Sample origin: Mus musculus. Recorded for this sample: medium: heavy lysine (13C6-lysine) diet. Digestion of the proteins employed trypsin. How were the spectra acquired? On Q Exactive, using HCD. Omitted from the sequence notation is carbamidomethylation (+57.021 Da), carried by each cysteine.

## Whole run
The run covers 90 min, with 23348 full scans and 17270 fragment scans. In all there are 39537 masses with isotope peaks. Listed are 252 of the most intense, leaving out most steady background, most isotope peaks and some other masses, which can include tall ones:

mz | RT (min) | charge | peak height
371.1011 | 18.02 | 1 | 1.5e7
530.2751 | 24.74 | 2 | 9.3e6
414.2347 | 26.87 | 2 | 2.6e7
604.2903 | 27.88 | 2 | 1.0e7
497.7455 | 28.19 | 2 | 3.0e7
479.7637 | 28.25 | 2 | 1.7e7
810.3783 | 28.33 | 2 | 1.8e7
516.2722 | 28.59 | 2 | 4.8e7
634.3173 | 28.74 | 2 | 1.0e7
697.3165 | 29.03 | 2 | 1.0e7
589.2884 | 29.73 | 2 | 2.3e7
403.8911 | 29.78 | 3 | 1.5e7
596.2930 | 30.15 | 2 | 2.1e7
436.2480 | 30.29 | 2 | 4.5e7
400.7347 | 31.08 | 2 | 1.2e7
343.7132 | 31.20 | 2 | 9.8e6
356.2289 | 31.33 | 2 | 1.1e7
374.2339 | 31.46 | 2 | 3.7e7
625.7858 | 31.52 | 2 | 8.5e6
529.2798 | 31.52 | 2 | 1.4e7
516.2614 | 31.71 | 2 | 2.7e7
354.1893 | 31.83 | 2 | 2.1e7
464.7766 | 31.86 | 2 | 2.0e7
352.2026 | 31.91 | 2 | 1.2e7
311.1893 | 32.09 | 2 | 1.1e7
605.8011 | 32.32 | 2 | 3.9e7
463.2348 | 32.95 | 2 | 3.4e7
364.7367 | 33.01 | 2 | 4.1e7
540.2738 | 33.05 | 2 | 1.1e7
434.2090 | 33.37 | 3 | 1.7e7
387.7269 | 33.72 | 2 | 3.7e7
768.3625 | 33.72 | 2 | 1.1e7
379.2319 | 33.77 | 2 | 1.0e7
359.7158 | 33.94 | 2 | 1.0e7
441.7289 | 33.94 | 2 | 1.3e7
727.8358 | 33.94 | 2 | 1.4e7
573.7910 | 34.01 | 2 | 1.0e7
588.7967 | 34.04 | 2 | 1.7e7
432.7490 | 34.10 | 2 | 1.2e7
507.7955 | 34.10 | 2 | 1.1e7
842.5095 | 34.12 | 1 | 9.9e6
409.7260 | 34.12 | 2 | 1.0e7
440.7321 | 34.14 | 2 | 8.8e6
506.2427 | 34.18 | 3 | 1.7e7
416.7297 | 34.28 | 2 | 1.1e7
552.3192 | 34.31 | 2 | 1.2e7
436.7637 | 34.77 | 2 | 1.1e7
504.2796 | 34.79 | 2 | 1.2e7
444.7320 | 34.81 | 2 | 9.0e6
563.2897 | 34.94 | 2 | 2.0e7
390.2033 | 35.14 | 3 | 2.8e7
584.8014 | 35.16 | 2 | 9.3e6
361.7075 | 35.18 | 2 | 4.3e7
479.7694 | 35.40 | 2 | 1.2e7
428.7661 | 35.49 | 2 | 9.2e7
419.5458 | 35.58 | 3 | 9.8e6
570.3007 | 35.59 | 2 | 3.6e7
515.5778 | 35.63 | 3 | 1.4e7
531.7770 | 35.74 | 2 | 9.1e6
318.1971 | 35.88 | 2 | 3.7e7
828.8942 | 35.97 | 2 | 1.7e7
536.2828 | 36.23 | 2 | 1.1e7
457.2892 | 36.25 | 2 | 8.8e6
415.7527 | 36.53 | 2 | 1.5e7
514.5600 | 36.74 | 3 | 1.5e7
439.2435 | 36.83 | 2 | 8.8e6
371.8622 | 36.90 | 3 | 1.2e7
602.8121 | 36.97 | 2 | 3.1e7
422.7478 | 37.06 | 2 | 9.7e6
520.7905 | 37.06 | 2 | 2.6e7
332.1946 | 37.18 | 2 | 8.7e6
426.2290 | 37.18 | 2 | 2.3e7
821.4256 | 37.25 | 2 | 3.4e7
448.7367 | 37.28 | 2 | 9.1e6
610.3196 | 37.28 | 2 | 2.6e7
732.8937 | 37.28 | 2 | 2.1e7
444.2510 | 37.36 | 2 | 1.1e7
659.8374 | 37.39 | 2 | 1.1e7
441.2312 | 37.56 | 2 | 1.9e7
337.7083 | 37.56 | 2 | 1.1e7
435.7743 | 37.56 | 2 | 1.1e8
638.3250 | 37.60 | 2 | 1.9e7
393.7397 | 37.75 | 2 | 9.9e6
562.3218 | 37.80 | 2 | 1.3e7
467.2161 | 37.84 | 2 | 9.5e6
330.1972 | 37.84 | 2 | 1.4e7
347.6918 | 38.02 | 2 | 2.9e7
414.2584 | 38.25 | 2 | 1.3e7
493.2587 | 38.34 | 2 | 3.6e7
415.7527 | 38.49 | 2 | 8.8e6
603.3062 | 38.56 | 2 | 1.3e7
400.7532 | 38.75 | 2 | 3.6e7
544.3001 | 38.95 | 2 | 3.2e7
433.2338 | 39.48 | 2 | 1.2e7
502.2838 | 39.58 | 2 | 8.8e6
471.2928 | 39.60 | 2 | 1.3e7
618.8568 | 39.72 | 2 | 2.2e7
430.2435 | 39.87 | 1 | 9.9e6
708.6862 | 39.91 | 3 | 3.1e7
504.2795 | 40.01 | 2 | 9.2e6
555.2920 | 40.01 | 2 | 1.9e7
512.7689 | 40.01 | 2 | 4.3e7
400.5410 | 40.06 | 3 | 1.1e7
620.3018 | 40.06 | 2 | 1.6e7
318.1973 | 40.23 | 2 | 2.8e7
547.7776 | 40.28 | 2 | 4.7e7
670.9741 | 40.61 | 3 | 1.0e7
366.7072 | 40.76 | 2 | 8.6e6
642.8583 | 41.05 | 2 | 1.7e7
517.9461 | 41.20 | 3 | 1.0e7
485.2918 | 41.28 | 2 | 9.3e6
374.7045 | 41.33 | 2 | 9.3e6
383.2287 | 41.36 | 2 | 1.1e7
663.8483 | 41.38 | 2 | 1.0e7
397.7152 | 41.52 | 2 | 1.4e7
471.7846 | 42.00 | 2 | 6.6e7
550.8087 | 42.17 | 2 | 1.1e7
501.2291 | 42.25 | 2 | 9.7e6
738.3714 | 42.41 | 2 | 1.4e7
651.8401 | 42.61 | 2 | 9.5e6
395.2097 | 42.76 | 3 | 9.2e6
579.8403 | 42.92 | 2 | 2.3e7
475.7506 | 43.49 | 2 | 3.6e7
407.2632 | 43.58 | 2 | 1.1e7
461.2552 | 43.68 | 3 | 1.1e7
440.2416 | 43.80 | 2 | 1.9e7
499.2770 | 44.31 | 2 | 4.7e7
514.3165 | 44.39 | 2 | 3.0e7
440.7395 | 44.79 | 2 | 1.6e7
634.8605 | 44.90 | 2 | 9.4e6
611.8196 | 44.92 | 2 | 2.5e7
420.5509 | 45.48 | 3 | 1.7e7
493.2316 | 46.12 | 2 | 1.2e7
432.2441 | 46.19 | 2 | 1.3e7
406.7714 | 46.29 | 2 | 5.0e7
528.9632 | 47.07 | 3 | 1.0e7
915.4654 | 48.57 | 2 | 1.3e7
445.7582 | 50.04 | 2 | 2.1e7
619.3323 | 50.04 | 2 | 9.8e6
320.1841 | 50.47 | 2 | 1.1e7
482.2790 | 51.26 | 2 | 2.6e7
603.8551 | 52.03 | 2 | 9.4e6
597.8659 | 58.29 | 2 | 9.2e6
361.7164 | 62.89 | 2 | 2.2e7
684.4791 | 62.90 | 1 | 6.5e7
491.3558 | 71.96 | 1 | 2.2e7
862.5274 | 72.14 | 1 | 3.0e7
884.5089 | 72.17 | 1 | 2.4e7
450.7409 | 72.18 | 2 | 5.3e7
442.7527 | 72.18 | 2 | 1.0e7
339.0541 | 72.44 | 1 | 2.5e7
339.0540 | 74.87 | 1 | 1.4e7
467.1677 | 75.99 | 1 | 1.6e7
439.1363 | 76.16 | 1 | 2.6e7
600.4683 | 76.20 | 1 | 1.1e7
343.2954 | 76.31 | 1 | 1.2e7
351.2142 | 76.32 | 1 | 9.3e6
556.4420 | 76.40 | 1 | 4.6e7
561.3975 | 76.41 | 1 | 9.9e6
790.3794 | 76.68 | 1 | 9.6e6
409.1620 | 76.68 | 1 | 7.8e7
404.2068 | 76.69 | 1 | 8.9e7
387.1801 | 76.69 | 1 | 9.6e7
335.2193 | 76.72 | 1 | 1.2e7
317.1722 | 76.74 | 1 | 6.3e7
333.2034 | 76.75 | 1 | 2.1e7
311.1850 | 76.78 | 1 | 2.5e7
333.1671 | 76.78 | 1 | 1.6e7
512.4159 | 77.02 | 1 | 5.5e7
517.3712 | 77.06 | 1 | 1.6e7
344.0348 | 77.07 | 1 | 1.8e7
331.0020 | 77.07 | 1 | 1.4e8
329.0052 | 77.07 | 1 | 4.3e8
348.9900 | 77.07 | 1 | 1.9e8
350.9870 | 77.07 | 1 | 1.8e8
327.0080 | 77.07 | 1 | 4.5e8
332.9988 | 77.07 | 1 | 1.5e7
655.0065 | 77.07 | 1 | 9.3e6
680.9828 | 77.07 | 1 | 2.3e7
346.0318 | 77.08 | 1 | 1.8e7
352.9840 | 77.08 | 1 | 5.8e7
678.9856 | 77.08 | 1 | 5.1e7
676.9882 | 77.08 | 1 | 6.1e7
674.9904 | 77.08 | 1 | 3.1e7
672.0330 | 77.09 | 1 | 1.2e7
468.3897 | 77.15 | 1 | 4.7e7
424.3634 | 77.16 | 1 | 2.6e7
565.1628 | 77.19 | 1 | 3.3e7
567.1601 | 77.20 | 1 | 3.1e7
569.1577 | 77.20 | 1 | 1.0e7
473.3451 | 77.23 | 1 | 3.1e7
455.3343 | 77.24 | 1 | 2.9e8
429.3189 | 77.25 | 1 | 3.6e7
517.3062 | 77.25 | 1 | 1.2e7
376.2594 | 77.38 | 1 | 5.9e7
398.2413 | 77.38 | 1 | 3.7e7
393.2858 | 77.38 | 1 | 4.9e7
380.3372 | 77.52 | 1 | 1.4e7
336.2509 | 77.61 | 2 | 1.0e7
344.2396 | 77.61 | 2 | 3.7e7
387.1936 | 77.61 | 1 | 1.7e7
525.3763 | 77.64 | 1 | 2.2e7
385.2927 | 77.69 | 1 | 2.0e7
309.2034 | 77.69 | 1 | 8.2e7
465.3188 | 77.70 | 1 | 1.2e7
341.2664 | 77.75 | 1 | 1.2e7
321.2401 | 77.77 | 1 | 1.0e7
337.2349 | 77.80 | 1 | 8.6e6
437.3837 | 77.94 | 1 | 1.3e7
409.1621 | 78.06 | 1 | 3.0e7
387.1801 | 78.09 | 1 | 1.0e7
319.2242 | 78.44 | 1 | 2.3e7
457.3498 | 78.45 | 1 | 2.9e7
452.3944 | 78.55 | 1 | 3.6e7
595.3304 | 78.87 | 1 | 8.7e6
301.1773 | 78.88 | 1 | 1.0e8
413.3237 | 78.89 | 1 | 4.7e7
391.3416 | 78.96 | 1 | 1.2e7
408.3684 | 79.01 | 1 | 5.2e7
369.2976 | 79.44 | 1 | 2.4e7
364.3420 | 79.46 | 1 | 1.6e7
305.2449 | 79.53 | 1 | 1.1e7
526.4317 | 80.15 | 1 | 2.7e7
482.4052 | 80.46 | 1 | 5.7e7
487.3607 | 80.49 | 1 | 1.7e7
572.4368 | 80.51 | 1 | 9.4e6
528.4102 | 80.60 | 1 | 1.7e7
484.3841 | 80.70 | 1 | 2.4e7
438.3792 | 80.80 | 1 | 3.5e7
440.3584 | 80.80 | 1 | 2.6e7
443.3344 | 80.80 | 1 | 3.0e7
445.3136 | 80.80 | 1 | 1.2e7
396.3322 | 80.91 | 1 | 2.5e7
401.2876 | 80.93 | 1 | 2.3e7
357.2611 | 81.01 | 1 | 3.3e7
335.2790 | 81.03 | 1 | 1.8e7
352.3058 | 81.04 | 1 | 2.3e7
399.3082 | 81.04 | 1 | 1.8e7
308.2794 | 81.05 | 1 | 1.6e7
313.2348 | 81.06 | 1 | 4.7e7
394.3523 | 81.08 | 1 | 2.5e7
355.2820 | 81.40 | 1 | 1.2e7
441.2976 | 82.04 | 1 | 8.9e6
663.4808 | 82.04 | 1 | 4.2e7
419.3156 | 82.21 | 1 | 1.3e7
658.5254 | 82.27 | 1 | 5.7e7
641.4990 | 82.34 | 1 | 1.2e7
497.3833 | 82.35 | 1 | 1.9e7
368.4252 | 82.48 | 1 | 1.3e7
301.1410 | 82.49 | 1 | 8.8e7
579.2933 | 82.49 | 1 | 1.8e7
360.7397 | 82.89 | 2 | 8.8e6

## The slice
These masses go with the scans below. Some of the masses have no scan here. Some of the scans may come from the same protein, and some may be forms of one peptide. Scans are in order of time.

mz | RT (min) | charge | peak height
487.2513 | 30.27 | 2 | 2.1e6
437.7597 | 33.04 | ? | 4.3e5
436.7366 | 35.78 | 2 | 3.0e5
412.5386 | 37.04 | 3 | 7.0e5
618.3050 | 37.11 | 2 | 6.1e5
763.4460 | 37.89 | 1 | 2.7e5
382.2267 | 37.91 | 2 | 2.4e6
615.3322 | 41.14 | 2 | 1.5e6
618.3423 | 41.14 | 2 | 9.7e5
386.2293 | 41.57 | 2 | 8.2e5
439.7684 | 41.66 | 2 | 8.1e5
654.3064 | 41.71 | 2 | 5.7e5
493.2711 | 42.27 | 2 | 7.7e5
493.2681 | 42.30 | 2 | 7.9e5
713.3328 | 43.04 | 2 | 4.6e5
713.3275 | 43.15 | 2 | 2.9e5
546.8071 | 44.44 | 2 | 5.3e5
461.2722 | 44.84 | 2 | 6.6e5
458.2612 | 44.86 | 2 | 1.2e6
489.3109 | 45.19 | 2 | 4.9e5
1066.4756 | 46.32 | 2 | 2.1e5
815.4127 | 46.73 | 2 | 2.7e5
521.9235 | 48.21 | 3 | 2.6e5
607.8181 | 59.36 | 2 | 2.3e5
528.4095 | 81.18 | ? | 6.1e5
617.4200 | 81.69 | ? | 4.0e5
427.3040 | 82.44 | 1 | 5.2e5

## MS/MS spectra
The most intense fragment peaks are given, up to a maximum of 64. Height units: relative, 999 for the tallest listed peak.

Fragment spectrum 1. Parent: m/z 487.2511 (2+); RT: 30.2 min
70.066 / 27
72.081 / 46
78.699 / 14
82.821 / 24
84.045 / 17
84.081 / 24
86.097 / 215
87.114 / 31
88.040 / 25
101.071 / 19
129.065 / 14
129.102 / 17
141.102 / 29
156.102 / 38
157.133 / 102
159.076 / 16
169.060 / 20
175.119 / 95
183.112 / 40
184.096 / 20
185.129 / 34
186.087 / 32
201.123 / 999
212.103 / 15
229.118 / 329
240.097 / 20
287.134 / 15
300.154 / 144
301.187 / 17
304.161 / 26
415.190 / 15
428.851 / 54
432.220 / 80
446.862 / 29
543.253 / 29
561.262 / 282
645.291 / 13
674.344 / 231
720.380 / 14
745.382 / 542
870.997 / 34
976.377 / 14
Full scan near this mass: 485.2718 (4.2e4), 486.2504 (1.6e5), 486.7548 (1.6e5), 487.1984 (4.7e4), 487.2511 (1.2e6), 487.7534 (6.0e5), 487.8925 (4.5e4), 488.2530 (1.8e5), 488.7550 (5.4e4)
Candidate: DIAIEQER
Est. probability: 0.99
Other contenders: -
From: Protein-tyrosine kinase 2-beta (Ptk2b, Q9QVP9)
Fragment matches: 84.045 is immonium E-H2O, 86.097 is immonium L/I, 88.040 is a_1, 101.071 is immonium Q, 157.133 is internal-IA-CO, 175.119 is y_1, 185.129 is internal-IA, 201.123 is a_2, 229.118 is b_2, 287.134 is y_2-NH3, 300.154 is b_3, 304.161 is y_2, 415.190 is y_3-NH3, 432.220 is y_3, 543.253 is y_4-H2O, 561.262 is y_4, 674.344 is y_5, 745.382 is y_6

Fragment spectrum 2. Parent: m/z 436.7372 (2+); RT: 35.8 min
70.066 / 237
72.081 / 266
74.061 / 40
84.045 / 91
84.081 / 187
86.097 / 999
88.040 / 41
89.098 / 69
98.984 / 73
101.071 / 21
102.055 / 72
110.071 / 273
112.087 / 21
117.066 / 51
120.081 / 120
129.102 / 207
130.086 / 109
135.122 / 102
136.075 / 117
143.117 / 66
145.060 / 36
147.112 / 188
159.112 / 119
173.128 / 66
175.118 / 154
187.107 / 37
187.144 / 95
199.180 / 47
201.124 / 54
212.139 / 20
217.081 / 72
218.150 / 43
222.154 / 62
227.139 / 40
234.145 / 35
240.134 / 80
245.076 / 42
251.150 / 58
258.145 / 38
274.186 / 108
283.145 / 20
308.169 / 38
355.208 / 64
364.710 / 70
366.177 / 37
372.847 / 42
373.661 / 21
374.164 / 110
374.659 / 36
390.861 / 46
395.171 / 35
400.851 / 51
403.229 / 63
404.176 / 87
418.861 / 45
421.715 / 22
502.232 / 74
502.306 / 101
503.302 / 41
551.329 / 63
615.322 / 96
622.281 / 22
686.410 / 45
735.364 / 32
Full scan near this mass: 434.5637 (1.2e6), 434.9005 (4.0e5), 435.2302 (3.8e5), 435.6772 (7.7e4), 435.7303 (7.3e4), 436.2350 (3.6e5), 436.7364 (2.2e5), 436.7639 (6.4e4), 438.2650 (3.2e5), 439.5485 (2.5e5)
Candidate: GSLIM(+15.99)HAK
Est. probability: 0.95
Other contenders: -
From: Protein-tyrosine kinase 2-beta (Ptk2b, Q9QVP9)
Fragment matches: 84.081 is immonium K-NH3, 86.097 is immonium L/I, 110.071 is immonium H, 117.066 is a_2, 129.102 is y_1-H2O, 130.086 is y_1-NH3, 145.060 is b_2, 147.112 is y_1, 201.124 is y_2-NH3, 218.150 is y_2, 240.134 is b_3-H2O, 258.145 is b_3, 308.169 is y_5²⁺, 355.208 is y_3, 364.710 is y_6²⁺, 551.329 is y_5-CH4SO, 615.322 is y_5

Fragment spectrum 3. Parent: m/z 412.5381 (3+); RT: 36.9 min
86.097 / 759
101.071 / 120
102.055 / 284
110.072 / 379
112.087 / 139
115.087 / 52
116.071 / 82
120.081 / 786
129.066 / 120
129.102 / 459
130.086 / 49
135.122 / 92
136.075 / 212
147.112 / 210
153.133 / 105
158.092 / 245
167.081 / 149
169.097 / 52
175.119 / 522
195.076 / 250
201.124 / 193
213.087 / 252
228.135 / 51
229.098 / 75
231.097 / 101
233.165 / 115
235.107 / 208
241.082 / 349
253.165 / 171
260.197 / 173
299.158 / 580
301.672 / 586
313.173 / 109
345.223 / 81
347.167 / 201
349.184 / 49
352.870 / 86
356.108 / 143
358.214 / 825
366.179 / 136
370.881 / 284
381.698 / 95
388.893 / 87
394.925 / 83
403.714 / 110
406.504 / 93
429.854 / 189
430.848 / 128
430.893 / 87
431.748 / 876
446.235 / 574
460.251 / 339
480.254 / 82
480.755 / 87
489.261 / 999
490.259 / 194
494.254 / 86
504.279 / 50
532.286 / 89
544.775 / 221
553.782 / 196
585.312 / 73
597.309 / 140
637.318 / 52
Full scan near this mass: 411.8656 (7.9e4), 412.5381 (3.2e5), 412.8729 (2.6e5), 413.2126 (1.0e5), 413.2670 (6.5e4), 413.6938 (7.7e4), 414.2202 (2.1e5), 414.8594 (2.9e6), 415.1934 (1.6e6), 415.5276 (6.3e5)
Candidate: EEDFIRPSSR
Est. probability: 0.99
Other contenders: -
From: Protein-tyrosine kinase 2-beta (Ptk2b, Q9QVP9)
Fragment matches: 86.097 is immonium L/I, 102.055 is a_1, 112.087 is immonium R-NH3, 120.081 is immonium F, 158.092 is y_1-NH3, 175.119 is y_1, 231.097 is a_2, 241.082 is b_2-H2O, 301.672 is y_5²⁺, 349.184 is y_3, 356.108 is b_3-H2O, 358.214 is y_6²⁺, 431.748 is y_7²⁺, 446.235 is y_4, 480.254 is y_8-H2O²⁺, 480.755 is y_8-H2O²⁺ M+1, 489.261 is y_8²⁺, 532.286 is internal-DFIR, 544.775 is y_9-H2O²⁺, 553.782 is y_9²⁺, 585.312 is y_5-NH3

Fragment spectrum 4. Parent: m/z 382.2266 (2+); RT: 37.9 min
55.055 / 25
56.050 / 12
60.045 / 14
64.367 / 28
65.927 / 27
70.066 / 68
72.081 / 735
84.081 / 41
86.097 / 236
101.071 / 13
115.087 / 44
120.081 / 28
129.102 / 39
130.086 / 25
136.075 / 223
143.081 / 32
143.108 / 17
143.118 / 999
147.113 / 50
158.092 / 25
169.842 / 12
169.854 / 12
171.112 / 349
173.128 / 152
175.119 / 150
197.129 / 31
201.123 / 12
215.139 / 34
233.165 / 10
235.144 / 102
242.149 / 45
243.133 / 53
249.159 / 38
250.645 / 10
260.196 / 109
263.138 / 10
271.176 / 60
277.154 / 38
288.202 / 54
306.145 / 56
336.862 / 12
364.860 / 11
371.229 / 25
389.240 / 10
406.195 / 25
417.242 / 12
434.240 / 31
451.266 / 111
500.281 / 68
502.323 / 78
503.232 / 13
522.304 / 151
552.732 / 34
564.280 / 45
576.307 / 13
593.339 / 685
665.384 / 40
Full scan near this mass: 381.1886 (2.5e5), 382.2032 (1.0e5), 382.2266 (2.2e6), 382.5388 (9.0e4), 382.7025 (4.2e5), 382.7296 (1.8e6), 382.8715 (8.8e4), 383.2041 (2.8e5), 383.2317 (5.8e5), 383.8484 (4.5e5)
Candidate: AVAAYLR
Est. probability: 0.98
Other contenders: -
From: UDP-N-acetylglucosamine--peptide N-acetylglucosaminyltransferase 110 kDa subunit (Ogt, Q8CGY8)
Fragment matches: 72.081 is immonium V, 86.097 is immonium L/I, 115.087 is internal-AA-CO, 136.075 is immonium Y, 143.081 is internal-AA, 143.118 is a_2, 158.092 is y_1-NH3, 171.112 is b_2, 175.119 is y_1, 242.149 is b_3, 249.159 is internal-YL-CO, 271.176 is y_2-NH3, 277.154 is internal-YL, 288.202 is y_2, 306.145 is internal-AAY, 434.240 is y_3-NH3, 451.266 is y_3, 522.304 is y_4, 576.307 is y_5-NH3, 593.339 is y_5

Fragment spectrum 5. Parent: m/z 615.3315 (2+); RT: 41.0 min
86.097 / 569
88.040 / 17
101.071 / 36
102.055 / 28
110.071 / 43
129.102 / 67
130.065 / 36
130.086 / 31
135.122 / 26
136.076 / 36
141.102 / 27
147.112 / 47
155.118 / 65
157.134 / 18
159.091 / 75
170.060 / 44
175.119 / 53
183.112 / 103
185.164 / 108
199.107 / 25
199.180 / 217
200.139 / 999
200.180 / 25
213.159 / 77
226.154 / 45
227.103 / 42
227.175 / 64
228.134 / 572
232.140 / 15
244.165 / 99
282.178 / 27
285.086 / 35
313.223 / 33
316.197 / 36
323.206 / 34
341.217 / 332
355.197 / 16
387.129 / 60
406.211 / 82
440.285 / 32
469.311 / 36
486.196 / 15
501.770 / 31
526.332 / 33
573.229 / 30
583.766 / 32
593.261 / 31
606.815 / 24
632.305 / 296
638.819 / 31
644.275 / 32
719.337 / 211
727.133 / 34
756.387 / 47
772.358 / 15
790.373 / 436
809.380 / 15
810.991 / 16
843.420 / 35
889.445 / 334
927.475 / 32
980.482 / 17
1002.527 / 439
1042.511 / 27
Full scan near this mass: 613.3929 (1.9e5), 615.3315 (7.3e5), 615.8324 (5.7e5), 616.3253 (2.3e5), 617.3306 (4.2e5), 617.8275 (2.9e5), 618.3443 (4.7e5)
Candidate: NILVASPECVK
Est. probability: 0.99
Other contenders: -
From: Protein-tyrosine kinase 2-beta (Ptk2b, Q9QVP9)
Fragment matches: 86.097 is immonium L/I, 102.055 is immonium E, 129.102 is y_1-H2O, 130.086 is y_1-NH3, 147.112 is y_1, 185.164 is internal-LV-CO, 199.107 is internal-PE-CO, 199.180 is internal-IL-CO, 200.139 is a_2, 213.159 is internal-LV, 227.103 is internal-PE, 227.175 is internal-IL, 228.134 is b_2, 313.223 is a_3, 323.206 is b_3-H2O, 341.217 is b_3, 355.197 is internal-VASP, 387.129 is internal-PEC, 406.211 is y_3, 440.285 is b_4, 501.770 is y_9²⁺, 606.815 is p-NH3²⁺, 632.305 is y_5, 719.337 is y_6, 772.358 is y_7-H2O, 790.373 is y_7, 889.445 is y_8, 1002.527 is y_9

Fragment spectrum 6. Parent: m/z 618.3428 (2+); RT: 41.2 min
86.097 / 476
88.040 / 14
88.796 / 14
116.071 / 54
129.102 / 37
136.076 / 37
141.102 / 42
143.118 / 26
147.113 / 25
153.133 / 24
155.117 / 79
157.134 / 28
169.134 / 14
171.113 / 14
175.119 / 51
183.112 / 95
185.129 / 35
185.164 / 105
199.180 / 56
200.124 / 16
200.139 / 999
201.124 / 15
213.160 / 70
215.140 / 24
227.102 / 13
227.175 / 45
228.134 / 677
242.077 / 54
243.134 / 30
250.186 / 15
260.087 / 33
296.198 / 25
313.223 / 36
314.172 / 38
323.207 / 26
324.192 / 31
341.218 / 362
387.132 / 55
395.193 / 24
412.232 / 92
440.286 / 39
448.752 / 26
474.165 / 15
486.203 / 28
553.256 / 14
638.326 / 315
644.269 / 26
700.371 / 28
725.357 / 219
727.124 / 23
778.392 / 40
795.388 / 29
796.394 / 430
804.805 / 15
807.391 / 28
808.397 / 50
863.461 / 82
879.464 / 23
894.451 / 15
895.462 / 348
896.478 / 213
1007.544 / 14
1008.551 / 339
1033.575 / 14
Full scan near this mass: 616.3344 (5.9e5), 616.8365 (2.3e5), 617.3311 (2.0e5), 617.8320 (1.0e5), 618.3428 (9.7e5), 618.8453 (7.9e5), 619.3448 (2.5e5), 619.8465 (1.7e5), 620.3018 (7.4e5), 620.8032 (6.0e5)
Against scan 5, this peptide measures about 6.02 Da heavier. Recurring here: that scan's b_2, b_3 and b_4. Moved by the same mass: that scan's y_1 to 153.133, y_3 to 412.232, y_5 to 638.326, y_6 to 725.357, y_7 to 796.394.
Candidate: NILVASPECVK(+6.02)
Est. probability: 0.99
Other contenders: -
From: Protein-tyrosine kinase 2-beta (Ptk2b, Q9QVP9)
Fragment matches: 86.097 is immonium L/I, 143.118 is internal-VA-CO, 153.133 is y_1, 171.113 is internal-VA, 185.164 is internal-LV-CO, 199.180 is internal-IL-CO, 200.139 is a_2, 213.160 is internal-LV, 227.102 is internal-PE, 227.175 is internal-IL, 228.134 is b_2, 313.223 is a_3, 323.207 is b_3-H2O, 324.192 is b_3-NH3, 341.218 is b_3, 387.132 is internal-PEC, 412.232 is y_3, 440.286 is b_4, 474.165 is internal-SPEC, 486.203 is internal-PECV, 638.326 is y_5, 725.357 is y_6, 778.392 is y_7-H2O, 796.394 is y_7, 895.462 is y_8, 1008.551 is y_9

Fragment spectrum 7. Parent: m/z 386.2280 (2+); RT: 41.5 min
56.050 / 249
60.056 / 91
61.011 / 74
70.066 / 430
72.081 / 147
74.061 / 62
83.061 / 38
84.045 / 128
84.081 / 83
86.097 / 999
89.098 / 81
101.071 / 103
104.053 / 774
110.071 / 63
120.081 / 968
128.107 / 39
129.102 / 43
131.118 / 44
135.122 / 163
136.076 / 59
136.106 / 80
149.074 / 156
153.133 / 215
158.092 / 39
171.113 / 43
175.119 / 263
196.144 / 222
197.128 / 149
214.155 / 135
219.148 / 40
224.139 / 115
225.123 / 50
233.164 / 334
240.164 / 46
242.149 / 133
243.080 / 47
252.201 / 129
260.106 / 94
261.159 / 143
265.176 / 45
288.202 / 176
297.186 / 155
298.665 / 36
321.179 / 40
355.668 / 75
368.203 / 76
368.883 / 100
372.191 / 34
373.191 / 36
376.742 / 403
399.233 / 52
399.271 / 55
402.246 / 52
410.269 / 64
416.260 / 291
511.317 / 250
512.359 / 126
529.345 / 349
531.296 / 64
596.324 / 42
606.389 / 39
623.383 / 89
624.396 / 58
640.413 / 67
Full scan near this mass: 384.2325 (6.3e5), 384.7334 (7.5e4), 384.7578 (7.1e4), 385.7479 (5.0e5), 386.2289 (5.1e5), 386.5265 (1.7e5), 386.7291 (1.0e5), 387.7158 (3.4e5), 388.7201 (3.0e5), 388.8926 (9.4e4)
Candidate: VAAQVQR
Est. probability: 0.70
Other contenders: -
From: Filensin (filensin, O35656), if the peptide is right
Fragment matches: 72.081 is immonium V, 84.045 is immonium Q-NH3, 101.071 is immonium Q, 158.092 is y_1-NH3, 171.113 is b_2, 175.119 is y_1, 214.155 is a_3, 224.139 is b_3-H2O, 242.149 is b_3, 402.246 is y_3

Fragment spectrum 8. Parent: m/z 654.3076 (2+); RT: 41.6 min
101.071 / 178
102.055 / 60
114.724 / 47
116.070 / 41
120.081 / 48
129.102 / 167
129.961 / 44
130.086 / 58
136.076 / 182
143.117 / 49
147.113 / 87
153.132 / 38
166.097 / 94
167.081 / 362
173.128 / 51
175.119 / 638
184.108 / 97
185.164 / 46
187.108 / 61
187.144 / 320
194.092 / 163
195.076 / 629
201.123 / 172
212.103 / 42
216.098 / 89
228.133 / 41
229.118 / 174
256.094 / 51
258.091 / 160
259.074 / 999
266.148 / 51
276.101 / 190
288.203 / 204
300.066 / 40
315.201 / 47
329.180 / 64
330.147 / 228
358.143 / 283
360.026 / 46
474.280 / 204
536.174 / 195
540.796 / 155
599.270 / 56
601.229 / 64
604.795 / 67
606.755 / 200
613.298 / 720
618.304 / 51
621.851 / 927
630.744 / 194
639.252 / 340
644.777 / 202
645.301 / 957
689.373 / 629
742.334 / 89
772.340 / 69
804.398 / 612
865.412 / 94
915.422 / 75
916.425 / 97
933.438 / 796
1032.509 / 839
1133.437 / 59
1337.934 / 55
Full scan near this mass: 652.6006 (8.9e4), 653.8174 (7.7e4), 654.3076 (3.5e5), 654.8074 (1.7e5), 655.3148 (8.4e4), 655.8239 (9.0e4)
Candidate: QM(+15.99)VEDSQWLR
Est. probability: 0.99
Other contenders: -
From: Protein-tyrosine kinase 2-beta (Ptk2b, Q9QVP9)
Fragment matches: 101.071 is a_1, 102.055 is immonium E, 175.119 is y_1, 201.123 is internal-VE-CO, 212.103 is b_2-CH4SO, 216.098 is internal-SQ, 229.118 is internal-VE, 258.091 is b_2-H2O, 259.074 is b_2-NH3, 276.101 is b_2, 288.203 is y_2, 358.143 is b_3-NH3, 474.280 is y_3, 601.229 is b_5-H2O, 645.301 is p-H2O²⁺, 689.373 is y_5, 804.398 is y_6, 915.422 is y_7-H2O, 916.425 is y_7-NH3, 933.438 is y_7, 1032.509 is y_8

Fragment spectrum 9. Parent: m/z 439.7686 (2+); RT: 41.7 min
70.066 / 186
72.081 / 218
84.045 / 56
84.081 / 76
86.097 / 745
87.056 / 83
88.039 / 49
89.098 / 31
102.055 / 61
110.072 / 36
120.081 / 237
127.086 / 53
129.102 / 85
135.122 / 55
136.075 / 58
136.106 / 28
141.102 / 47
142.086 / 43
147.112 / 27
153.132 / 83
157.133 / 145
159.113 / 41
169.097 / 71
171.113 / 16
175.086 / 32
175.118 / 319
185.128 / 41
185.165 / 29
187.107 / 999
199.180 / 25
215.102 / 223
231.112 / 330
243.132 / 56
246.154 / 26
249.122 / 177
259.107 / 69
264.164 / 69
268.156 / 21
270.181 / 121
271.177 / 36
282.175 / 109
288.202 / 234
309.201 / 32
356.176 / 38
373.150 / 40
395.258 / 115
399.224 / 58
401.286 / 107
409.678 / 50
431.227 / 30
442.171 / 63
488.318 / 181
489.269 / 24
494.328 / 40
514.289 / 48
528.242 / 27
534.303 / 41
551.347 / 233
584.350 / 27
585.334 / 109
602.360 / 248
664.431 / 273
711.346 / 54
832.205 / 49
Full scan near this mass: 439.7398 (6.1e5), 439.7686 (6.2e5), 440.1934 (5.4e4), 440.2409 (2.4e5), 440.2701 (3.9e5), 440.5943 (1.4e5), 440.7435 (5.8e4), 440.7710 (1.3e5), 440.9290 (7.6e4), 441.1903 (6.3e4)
Candidate: DVIGVLEK(+6.02)
Est. probability: 0.99
Other contenders: -
From: Protein-tyrosine kinase 2-beta (Ptk2b, Q9QVP9)
Fragment matches: 72.081 is immonium V, 84.045 is immonium E-H2O, 86.097 is immonium L/I, 88.039 is a_1, 102.055 is immonium E, 135.122 is y_1-H2O, 136.106 is y_1-NH3, 153.132 is y_1, 171.113 is internal-IG, 187.107 is a_2, 215.102 is b_2, 243.132 is internal-LE, 264.164 is y_2-H2O, 270.181 is internal-VIG, 282.175 is y_2, 395.258 is y_3, 399.224 is internal-GVLE, 494.328 is y_4, 551.347 is y_5, 664.431 is y_6

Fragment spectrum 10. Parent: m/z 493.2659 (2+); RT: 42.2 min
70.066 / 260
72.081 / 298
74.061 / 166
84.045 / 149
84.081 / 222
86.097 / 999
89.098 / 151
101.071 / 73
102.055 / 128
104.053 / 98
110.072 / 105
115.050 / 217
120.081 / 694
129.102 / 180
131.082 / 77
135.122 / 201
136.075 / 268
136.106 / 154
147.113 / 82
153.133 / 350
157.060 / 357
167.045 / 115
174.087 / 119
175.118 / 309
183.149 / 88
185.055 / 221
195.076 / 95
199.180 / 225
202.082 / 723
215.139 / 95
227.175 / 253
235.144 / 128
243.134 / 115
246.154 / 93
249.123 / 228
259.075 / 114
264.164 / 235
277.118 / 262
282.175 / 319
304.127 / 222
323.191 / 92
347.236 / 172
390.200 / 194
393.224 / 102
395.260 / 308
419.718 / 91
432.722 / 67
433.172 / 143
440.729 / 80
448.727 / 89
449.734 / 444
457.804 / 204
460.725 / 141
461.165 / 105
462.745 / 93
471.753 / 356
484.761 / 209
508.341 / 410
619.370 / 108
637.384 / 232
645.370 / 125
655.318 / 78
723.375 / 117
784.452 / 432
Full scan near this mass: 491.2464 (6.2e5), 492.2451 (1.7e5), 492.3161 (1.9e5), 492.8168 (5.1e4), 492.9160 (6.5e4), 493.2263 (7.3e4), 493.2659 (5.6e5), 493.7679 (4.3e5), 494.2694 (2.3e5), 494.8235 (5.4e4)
Candidate: SNFELLEK(+6.02)
Est. probability: 0.99
Other contenders: -
From: Protein-tyrosine kinase 2-beta (Ptk2b, Q9QVP9)
Fragment matches: 84.045 is immonium E-H2O, 86.097 is immonium L/I, 102.055 is immonium E, 120.081 is immonium F, 135.122 is y_1-H2O, 136.106 is y_1-NH3, 153.133 is y_1, 174.087 is a_2, 185.055 is b_2-NH3, 199.180 is internal-LL-CO, 202.082 is b_2, 215.139 is internal-EL-CO, 227.175 is internal-LL, 243.134 is internal-EL, 249.123 is internal-FE-CO, 264.164 is y_2-H2O, 277.118 is internal-FE, 282.175 is y_2, 390.200 is internal-FEL, 395.260 is y_3, 461.165 is b_4-NH3, 508.341 is y_4, 619.370 is y_5-H2O, 637.384 is y_5, 784.452 is y_6

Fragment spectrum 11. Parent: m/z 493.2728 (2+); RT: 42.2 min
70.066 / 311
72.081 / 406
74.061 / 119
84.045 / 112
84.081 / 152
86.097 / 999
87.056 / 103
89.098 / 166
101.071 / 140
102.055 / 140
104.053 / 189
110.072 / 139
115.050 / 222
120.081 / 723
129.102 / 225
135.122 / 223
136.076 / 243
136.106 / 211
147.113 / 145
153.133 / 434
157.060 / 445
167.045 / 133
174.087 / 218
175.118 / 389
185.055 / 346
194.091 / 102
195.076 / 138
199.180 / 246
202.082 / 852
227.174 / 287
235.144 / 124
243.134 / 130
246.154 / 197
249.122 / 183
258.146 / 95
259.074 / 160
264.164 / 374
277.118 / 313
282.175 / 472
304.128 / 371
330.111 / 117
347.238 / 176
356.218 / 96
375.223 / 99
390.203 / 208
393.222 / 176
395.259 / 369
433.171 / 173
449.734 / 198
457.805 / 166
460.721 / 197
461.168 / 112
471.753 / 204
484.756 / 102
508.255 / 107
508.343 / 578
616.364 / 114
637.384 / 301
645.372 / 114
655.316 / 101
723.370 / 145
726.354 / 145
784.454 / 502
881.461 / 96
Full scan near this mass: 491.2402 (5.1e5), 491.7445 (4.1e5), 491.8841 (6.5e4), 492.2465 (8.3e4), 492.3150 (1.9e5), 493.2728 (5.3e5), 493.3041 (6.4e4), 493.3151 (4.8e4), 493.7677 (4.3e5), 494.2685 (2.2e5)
Same precursor as scan 10 and at about the same time. The peaks in common include scan 10's b_2, y_1, y_2, y_3, y_4, y_5 and y_6.
Candidate: SNFELLEK(+6.02)
Est. probability: 0.99
Other contenders: -
From: Protein-tyrosine kinase 2-beta (Ptk2b, Q9QVP9)
Fragment matches: 84.045 is immonium E-H2O, 86.097 is immonium L/I, 87.056 is immonium N, 102.055 is immonium E, 120.081 is immonium F, 135.122 is y_1-H2O, 136.106 is y_1-NH3, 153.133 is y_1, 174.087 is a_2, 185.055 is b_2-NH3, 199.180 is internal-LL-CO, 202.082 is b_2, 227.174 is internal-LL, 243.134 is internal-EL, 249.122 is internal-FE-CO, 264.164 is y_2-H2O, 277.118 is internal-FE, 282.175 is y_2, 356.218 is internal-ELL, 390.203 is internal-FEL, 395.259 is y_3, 461.168 is b_4-NH3, 484.756 is p-NH3²⁺, 508.343 is y_4, 637.384 is y_5, 784.454 is y_6, 881.461 is y_7-NH3

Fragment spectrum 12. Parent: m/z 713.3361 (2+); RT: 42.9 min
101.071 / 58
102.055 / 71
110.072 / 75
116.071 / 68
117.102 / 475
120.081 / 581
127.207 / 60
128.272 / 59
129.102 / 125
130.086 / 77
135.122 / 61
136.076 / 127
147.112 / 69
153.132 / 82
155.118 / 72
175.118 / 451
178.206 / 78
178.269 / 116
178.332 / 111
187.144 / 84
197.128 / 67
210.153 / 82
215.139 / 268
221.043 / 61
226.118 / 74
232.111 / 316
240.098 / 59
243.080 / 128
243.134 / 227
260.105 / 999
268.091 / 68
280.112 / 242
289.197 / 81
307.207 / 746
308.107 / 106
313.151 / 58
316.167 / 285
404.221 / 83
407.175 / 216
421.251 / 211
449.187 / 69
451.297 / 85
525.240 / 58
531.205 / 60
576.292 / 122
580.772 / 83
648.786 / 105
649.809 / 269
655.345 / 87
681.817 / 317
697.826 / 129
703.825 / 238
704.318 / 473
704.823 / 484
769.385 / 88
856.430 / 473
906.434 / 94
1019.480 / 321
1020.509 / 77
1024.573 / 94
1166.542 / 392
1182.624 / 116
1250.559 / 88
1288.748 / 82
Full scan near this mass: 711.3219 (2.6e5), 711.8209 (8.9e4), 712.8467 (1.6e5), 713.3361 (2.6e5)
Candidate: VCFYSNSFNPGK(+6.02)
Est. probability: 0.99
Other contenders: -
From: Protein-tyrosine kinase 2-beta (Ptk2b, Q9QVP9)
Fragment matches: 120.081 is immonium F, 135.122 is y_1-H2O, 136.076 is immonium Y, 153.132 is y_1, 210.153 is y_2, 232.111 is a_2, 260.105 is b_2, 280.112 is internal-CF-CO, 289.197 is y_3-H2O, 307.207 is y_3, 308.107 is internal-CF, 404.221 is y_4-NH3, 407.175 is b_3, 421.251 is y_4, 655.345 is y_6, 704.318 is p-H2O²⁺, 704.823 is p-NH3²⁺, 769.385 is y_7, 856.430 is y_8, 1019.480 is y_9, 1166.542 is y_10

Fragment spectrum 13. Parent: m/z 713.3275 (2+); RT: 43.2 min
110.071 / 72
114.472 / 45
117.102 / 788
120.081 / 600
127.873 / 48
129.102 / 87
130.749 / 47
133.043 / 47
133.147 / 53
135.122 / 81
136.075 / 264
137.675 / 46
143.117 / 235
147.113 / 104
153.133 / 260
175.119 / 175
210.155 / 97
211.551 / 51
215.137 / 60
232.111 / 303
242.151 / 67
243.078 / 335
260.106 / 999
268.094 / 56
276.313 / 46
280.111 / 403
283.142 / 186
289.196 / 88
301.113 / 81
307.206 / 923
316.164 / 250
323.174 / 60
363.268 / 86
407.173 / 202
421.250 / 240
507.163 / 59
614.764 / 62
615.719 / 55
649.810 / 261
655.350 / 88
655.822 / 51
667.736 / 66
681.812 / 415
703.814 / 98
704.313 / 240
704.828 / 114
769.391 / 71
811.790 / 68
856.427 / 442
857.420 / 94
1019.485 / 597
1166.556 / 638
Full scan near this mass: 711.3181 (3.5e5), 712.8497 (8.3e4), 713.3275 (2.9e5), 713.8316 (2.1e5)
The same precursor as scan 12 and at about the same time. Shared peaks include that scan's y_2, y_3, y_4, y_6, y_7, y_8, y_9 and y_10.
Candidate: VCFYSNSFNPGK(+6.02)
Est. probability: 0.99
Other contenders: -
From: Protein-tyrosine kinase 2-beta (Ptk2b, Q9QVP9)
Fragment matches: 120.081 is immonium F, 133.043 is immonium C(cam), 135.122 is y_1-H2O, 136.075 is immonium Y, 153.133 is y_1, 210.155 is y_2, 232.111 is a_2, 260.106 is b_2, 289.196 is y_3-H2O, 307.206 is y_3, 407.173 is b_3, 421.250 is y_4, 655.350 is y_6, 769.391 is y_7, 856.427 is y_8, 1019.485 is y_9, 1166.556 is y_10

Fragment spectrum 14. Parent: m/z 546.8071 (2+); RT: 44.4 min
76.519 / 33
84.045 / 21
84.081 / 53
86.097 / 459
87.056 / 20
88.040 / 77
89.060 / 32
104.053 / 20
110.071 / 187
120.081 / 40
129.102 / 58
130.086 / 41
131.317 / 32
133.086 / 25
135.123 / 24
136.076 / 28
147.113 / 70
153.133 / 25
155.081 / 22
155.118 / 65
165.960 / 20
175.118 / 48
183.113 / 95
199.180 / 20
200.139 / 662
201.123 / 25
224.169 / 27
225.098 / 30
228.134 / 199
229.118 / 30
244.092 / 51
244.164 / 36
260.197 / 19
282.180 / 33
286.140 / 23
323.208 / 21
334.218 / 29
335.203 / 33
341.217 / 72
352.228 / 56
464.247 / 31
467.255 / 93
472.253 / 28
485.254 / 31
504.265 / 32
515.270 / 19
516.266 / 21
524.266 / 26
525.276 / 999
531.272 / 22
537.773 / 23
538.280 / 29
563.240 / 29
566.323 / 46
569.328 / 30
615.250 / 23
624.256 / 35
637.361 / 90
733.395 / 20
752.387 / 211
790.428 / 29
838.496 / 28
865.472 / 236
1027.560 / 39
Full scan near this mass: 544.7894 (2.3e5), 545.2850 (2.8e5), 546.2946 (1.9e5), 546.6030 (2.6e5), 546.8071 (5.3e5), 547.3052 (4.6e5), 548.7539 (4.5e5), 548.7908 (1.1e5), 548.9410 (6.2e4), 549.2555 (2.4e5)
Candidate: NLLDAVDQAK(+6.02)
Est. probability: 0.99
Other contenders: -
From: Protein-tyrosine kinase 2-beta (Ptk2b, Q9QVP9)
Fragment matches: 84.045 is immonium Q-NH3, 86.097 is immonium L/I, 87.056 is a_1, 88.040 is immonium D, 135.123 is y_1-H2O, 153.133 is y_1, 200.139 is a_2, 201.123 is internal-LD-CO, 224.169 is y_2, 228.134 is b_2, 229.118 is internal-LD, 244.092 is internal-DQ, 286.140 is internal-DAV, 323.208 is b_3-H2O, 334.218 is y_3-H2O, 335.203 is y_3-NH3, 341.217 is b_3, 352.228 is y_3, 467.255 is y_4, 566.323 is y_5, 637.361 is y_6, 752.387 is y_7, 865.472 is y_8

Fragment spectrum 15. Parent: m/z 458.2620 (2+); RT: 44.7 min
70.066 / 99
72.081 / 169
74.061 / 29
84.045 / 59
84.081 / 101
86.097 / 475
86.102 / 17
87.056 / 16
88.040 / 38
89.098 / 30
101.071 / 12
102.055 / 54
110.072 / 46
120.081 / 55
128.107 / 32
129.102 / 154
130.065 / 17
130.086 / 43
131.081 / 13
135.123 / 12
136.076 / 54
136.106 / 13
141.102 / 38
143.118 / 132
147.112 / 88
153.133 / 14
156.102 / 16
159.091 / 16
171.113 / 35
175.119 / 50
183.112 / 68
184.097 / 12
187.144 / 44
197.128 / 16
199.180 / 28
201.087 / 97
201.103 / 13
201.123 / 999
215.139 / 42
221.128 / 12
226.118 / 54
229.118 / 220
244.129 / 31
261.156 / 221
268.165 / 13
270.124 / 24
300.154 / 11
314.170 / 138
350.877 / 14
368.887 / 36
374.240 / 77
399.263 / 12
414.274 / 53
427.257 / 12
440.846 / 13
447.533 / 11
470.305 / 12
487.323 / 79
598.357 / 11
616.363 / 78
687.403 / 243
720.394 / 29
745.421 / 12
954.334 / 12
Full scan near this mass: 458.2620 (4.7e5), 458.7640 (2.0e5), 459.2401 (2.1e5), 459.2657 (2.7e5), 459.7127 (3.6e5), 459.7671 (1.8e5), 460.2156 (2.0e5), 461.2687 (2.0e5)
Candidate: DLAELINK
Est. probability: 0.99
Other contenders: -
From: Protein-tyrosine kinase 2-beta (Ptk2b, Q9QVP9)
Fragment matches: 84.045 is immonium E-H2O, 84.081 is immonium K-NH3, 86.097 is immonium L/I, 87.056 is immonium N, 88.040 is a_1, 102.055 is immonium E, 129.102 is y_1-H2O, 130.086 is y_1-NH3, 147.112 is y_1, 201.087 is internal-AE, 201.123 is a_2, 229.118 is b_2, 244.129 is y_2-NH3, 261.156 is y_2, 300.154 is b_3, 314.170 is internal-LAE, 374.240 is y_3, 427.257 is internal-LAEL, 487.323 is y_4, 598.357 is y_5-H2O, 616.363 is y_5, 687.403 is y_6

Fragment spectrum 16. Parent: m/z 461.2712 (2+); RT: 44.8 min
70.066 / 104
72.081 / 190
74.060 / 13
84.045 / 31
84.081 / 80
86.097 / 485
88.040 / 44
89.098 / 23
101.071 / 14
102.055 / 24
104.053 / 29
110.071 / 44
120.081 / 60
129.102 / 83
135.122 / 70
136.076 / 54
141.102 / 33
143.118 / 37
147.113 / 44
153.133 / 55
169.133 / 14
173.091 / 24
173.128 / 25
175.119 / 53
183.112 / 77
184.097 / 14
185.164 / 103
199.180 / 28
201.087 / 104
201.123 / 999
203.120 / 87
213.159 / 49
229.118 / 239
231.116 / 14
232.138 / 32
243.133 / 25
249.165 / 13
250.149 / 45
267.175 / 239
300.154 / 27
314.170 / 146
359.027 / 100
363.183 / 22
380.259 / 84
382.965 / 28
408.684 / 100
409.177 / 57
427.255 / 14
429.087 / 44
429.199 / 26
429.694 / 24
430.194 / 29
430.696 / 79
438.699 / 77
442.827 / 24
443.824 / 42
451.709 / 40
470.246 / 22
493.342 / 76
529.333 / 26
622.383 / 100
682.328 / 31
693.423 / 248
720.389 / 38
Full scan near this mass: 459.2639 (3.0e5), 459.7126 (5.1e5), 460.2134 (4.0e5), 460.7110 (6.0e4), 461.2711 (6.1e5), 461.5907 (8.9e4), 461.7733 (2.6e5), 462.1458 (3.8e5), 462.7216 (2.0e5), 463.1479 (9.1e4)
Compared with scan 15, this peptide measures about 6.02 Da heavier. The peaks in common include scan 15's b_2 and b_3. Shifted by that mass: scan 15's y_1 to 153.133, y_2 to 267.175, y_3 to 380.259, y_4 to 493.342, y_5 to 622.383.
Candidate: DLAELINK(+6.02)
Est. probability: 0.99
Other contenders: -
From: Protein-tyrosine kinase 2-beta (Ptk2b, Q9QVP9)
Fragment matches: 84.045 is immonium E-H2O, 86.097 is immonium L/I, 88.040 is a_1, 102.055 is immonium E, 135.122 is y_1-H2O, 153.133 is y_1, 173.091 is internal-AE-CO, 201.087 is internal-AE, 201.123 is a_2, 229.118 is b_2, 243.133 is internal-EL, 249.165 is y_2-H2O, 250.149 is y_2-NH3, 267.175 is y_2, 300.154 is b_3, 314.170 is internal-LAE, 380.259 is y_3, 427.255 is internal-LAEL, 429.199 is b_4, 493.342 is y_4, 622.383 is y_5, 693.423 is y_6

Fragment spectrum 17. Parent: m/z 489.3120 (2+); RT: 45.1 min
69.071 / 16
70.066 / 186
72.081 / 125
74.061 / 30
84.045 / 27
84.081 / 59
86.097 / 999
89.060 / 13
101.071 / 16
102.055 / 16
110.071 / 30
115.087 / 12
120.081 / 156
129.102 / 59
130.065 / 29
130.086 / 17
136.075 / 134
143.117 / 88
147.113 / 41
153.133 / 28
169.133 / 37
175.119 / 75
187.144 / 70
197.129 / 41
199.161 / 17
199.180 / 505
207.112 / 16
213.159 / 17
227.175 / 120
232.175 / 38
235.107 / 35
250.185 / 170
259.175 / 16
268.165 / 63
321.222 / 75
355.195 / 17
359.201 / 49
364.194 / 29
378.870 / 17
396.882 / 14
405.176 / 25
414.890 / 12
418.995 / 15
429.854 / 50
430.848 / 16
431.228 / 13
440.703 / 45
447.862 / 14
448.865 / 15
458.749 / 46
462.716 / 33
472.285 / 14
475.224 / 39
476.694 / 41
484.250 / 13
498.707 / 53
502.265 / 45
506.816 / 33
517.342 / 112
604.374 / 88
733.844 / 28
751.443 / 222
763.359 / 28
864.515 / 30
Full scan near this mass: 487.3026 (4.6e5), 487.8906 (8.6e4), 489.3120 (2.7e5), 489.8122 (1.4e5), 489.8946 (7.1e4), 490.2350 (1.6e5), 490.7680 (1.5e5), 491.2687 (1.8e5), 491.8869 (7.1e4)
Candidate: IIFSPVAPK(+6.02)
Est. probability: 0.99
Other contenders: -
From: UDP-N-acetylglucosamine--peptide N-acetylglucosaminyltransferase 110 kDa subunit (Ogt, Q8CGY8)
Fragment matches: 70.066 is immonium P, 72.081 is immonium V, 86.097 is immonium L/I, 120.081 is immonium F, 153.133 is y_1, 169.133 is internal-PV-CO, 197.129 is internal-PV, 199.180 is a_2, 207.112 is internal-FS-CO, 227.175 is b_2, 232.175 is y_2-H2O, 235.107 is internal-FS, 250.185 is y_2, 259.175 is y_5²⁺, 268.165 is internal-PVA, 321.222 is y_3, 355.195 is internal-SPVA, 431.228 is internal-FSPV, 517.342 is y_5, 604.374 is y_6, 751.443 is y_7

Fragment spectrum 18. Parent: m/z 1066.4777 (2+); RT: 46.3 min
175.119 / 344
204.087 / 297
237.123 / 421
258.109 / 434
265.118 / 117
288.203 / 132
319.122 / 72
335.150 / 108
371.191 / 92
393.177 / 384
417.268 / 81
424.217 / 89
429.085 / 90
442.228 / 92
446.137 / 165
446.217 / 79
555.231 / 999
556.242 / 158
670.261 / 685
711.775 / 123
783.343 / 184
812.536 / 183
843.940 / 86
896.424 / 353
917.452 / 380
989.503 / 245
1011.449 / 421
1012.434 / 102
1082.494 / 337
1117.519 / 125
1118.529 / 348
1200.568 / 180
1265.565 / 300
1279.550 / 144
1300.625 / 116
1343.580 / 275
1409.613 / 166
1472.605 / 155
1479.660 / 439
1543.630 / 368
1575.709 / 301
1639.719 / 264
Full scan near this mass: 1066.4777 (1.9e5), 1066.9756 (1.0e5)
Candidate: TSSLAEAENM(+15.99)ADLIDGYCR
Est. probability: 0.90
Other contenders: -
From: Protein-tyrosine kinase 2-beta (Ptk2b, Q9QVP9)
Fragment matches: 175.119 is y_1, 258.109 is b_3-H2O, 335.150 is y_2, 371.191 is b_4-H2O, 442.228 is b_5-H2O, 555.231 is y_4, 670.261 is y_5, 783.343 is y_6, 896.424 is y_7, 1011.449 is y_8, 1082.494 is y_9, 1343.580 is y_11, 1472.605 is y_12, 1543.630 is y_13

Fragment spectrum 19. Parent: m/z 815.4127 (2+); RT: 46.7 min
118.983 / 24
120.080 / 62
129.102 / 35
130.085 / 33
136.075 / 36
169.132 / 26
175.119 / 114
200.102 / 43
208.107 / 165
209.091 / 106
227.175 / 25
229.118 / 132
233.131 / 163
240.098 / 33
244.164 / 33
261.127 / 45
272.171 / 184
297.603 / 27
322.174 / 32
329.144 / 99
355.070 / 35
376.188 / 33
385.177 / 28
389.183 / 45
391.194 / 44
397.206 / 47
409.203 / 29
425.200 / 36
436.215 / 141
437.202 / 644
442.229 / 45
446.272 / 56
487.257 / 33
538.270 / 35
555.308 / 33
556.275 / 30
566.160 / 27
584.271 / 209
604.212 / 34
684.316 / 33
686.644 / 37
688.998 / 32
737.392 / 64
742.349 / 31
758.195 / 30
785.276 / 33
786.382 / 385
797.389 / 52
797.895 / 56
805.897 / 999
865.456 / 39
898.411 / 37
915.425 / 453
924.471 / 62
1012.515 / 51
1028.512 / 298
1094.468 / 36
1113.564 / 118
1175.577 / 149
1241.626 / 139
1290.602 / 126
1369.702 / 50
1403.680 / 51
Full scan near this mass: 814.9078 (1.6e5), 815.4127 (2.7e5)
Candidate: M(+15.99)IQQTFQQYASLR
Est. probability: 0.95
Other contenders: -
From: Protein-tyrosine kinase 2-beta (Ptk2b, Q9QVP9)
Fragment matches: 120.080 is immonium F, 136.075 is immonium Y, 175.119 is y_1, 233.131 is a_2, 261.127 is b_2, 389.183 is b_3, 446.272 is y_4, 737.392 is y_6, 865.456 is y_7, 1012.515 is y_8, 1113.564 is y_9, 1241.626 is y_10, 1369.702 is y_11
Looks chimeric with: QPLDFIEGNQNTPR, charge 2, m/z 814.91; its peaks: 272.171 is y_2, 786.382 is y_7, 915.425 is y_8, 1028.512 is y_9, 1175.577 is y_10, 1290.602 is y_11

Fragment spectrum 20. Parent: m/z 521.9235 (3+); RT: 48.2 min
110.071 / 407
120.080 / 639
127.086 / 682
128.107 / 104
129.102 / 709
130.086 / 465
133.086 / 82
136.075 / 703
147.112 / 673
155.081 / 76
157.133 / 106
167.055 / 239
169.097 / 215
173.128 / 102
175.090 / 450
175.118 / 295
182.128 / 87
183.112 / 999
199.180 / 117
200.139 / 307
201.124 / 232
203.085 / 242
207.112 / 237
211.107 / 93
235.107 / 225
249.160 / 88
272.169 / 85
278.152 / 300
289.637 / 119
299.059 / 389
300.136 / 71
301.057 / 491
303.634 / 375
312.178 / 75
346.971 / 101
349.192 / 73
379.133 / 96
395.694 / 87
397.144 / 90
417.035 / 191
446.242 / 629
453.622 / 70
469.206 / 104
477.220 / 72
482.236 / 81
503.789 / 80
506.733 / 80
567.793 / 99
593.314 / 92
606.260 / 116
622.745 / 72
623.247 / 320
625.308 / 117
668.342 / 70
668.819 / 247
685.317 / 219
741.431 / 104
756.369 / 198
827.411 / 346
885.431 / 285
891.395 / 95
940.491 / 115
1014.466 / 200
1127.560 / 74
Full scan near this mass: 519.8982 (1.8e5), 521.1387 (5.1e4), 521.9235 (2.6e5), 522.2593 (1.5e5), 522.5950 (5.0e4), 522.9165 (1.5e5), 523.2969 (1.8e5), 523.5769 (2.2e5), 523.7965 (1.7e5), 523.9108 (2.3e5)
Candidate: AMAYLESINCVHR
Est. probability: 0.90
Other contenders: -
From: Protein-tyrosine kinase 2-beta (Ptk2b, Q9QVP9)
Fragment matches: 110.071 is immonium H, 136.075 is immonium Y, 175.090 is a_2, 175.118 is y_1, 203.085 is b_2, 312.178 is y_2, 685.317 is y_5, 885.431 is y_7, 1014.466 is y_8, 1127.560 is y_9

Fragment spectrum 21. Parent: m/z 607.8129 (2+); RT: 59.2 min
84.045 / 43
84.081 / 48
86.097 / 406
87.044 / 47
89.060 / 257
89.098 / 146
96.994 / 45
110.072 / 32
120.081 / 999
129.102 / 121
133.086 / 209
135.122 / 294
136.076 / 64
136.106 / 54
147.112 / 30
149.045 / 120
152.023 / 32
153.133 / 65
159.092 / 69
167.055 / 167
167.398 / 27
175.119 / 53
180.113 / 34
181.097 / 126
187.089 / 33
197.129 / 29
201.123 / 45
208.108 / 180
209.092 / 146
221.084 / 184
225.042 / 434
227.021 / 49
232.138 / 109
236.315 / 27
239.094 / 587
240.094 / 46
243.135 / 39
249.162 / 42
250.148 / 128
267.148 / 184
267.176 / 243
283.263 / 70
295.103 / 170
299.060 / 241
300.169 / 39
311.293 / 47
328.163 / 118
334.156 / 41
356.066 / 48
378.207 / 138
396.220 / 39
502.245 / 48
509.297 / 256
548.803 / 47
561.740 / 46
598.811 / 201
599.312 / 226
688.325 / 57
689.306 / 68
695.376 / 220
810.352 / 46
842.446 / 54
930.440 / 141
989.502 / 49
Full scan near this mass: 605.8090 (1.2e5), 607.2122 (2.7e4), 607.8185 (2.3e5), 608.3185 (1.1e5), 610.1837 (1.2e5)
Candidate: QPFFWLENK(+6.02)
Est. probability: 0.99
Other contenders: -
From: Protein-tyrosine kinase 2-beta (Ptk2b, Q9QVP9)
Fragment matches: 84.045 is immonium E-H2O, 86.097 is immonium L/I, 120.081 is immonium F, 135.122 is y_1-H2O, 136.106 is y_1-NH3, 153.133 is y_1, 159.092 is immonium W, 208.108 is b_2-H2O, 209.092 is b_2-NH3, 243.135 is internal-LE, 249.162 is y_2-H2O, 250.148 is y_2-NH3, 267.176 is y_2, 300.169 is internal-WL, 334.156 is internal-FW, 378.207 is y_3-H2O, 396.220 is y_3, 502.245 is b_4-H2O, 509.297 is y_4, 598.811 is p-H2O²⁺, 599.312 is p-NH3²⁺, 688.325 is b_5-H2O, 689.306 is b_5-NH3, 695.376 is y_5, 842.446 is y_6, 930.440 is b_7-H2O, 989.502 is y_7

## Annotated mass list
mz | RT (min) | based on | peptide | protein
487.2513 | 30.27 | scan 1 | DIAIEQER | Ptk2b
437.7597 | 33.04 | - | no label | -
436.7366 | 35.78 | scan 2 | GSLIM(+15.99)HAK | Ptk2b
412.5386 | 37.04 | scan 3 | EEDFIRPSSR | Ptk2b
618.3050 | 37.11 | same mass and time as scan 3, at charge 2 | EEDFIRPSSR | Ptk2b
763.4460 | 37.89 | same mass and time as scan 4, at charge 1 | AVAAYLR | Ogt
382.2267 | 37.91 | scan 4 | AVAAYLR | Ogt
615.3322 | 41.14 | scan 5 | NILVASPECVK | Ptk2b
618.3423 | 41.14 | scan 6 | NILVASPECVK(+6.02) | Ptk2b
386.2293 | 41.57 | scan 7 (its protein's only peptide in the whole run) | VAAQVQR (uncertain) | filensin, if the peptide is right (rests on one peptide)
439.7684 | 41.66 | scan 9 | DVIGVLEK(+6.02) | Ptk2b
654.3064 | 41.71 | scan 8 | QM(+15.99)VEDSQWLR | Ptk2b
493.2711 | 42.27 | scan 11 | SNFELLEK(+6.02) | Ptk2b
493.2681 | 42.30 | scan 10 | SNFELLEK(+6.02) | Ptk2b
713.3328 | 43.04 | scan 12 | VCFYSNSFNPGK(+6.02) | Ptk2b
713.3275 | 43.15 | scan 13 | VCFYSNSFNPGK(+6.02) | Ptk2b
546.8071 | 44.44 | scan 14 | NLLDAVDQAK(+6.02) | Ptk2b
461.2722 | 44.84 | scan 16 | DLAELINK(+6.02) | Ptk2b
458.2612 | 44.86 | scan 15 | DLAELINK | Ptk2b
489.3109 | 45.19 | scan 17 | IIFSPVAPK(+6.02) | Ogt
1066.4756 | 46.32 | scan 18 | TSSLAEAENM(+15.99)ADLIDGYCR | Ptk2b
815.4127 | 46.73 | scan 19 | M(+15.99)IQQTFQQYASLR | Ptk2b
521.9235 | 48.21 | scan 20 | AMAYLESINCVHR | Ptk2b
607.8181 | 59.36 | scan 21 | QPFFWLENK(+6.02) | Ptk2b
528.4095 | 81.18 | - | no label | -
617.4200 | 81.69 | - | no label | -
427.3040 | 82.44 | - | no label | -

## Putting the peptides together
- Scans 1, 2, 3, 5, 6, 8, 9, 10, 11, 12, 13, 14, 15, 16, 18, 19, 20 and 21: 14 peptides of Protein-tyrosine kinase 2-beta (Ptk2b, Q9QVP9). These scans cover residues 43-54, 199-206, 230-242, 335-353, 360-367, 536-548, 554-564, 624-640, 688-695, 781-790, 814-823, 949-956 and 989-998 of its 1009 residues.
- Scans 4 and 17: 2 peptides of UDP-N-acetylglucosamine--peptide N-acetylglucosaminyltransferase 110 kDa subunit (Ogt, Q8CGY8). These scans cover residues 244-250 and 900-908 of its 1046 residues.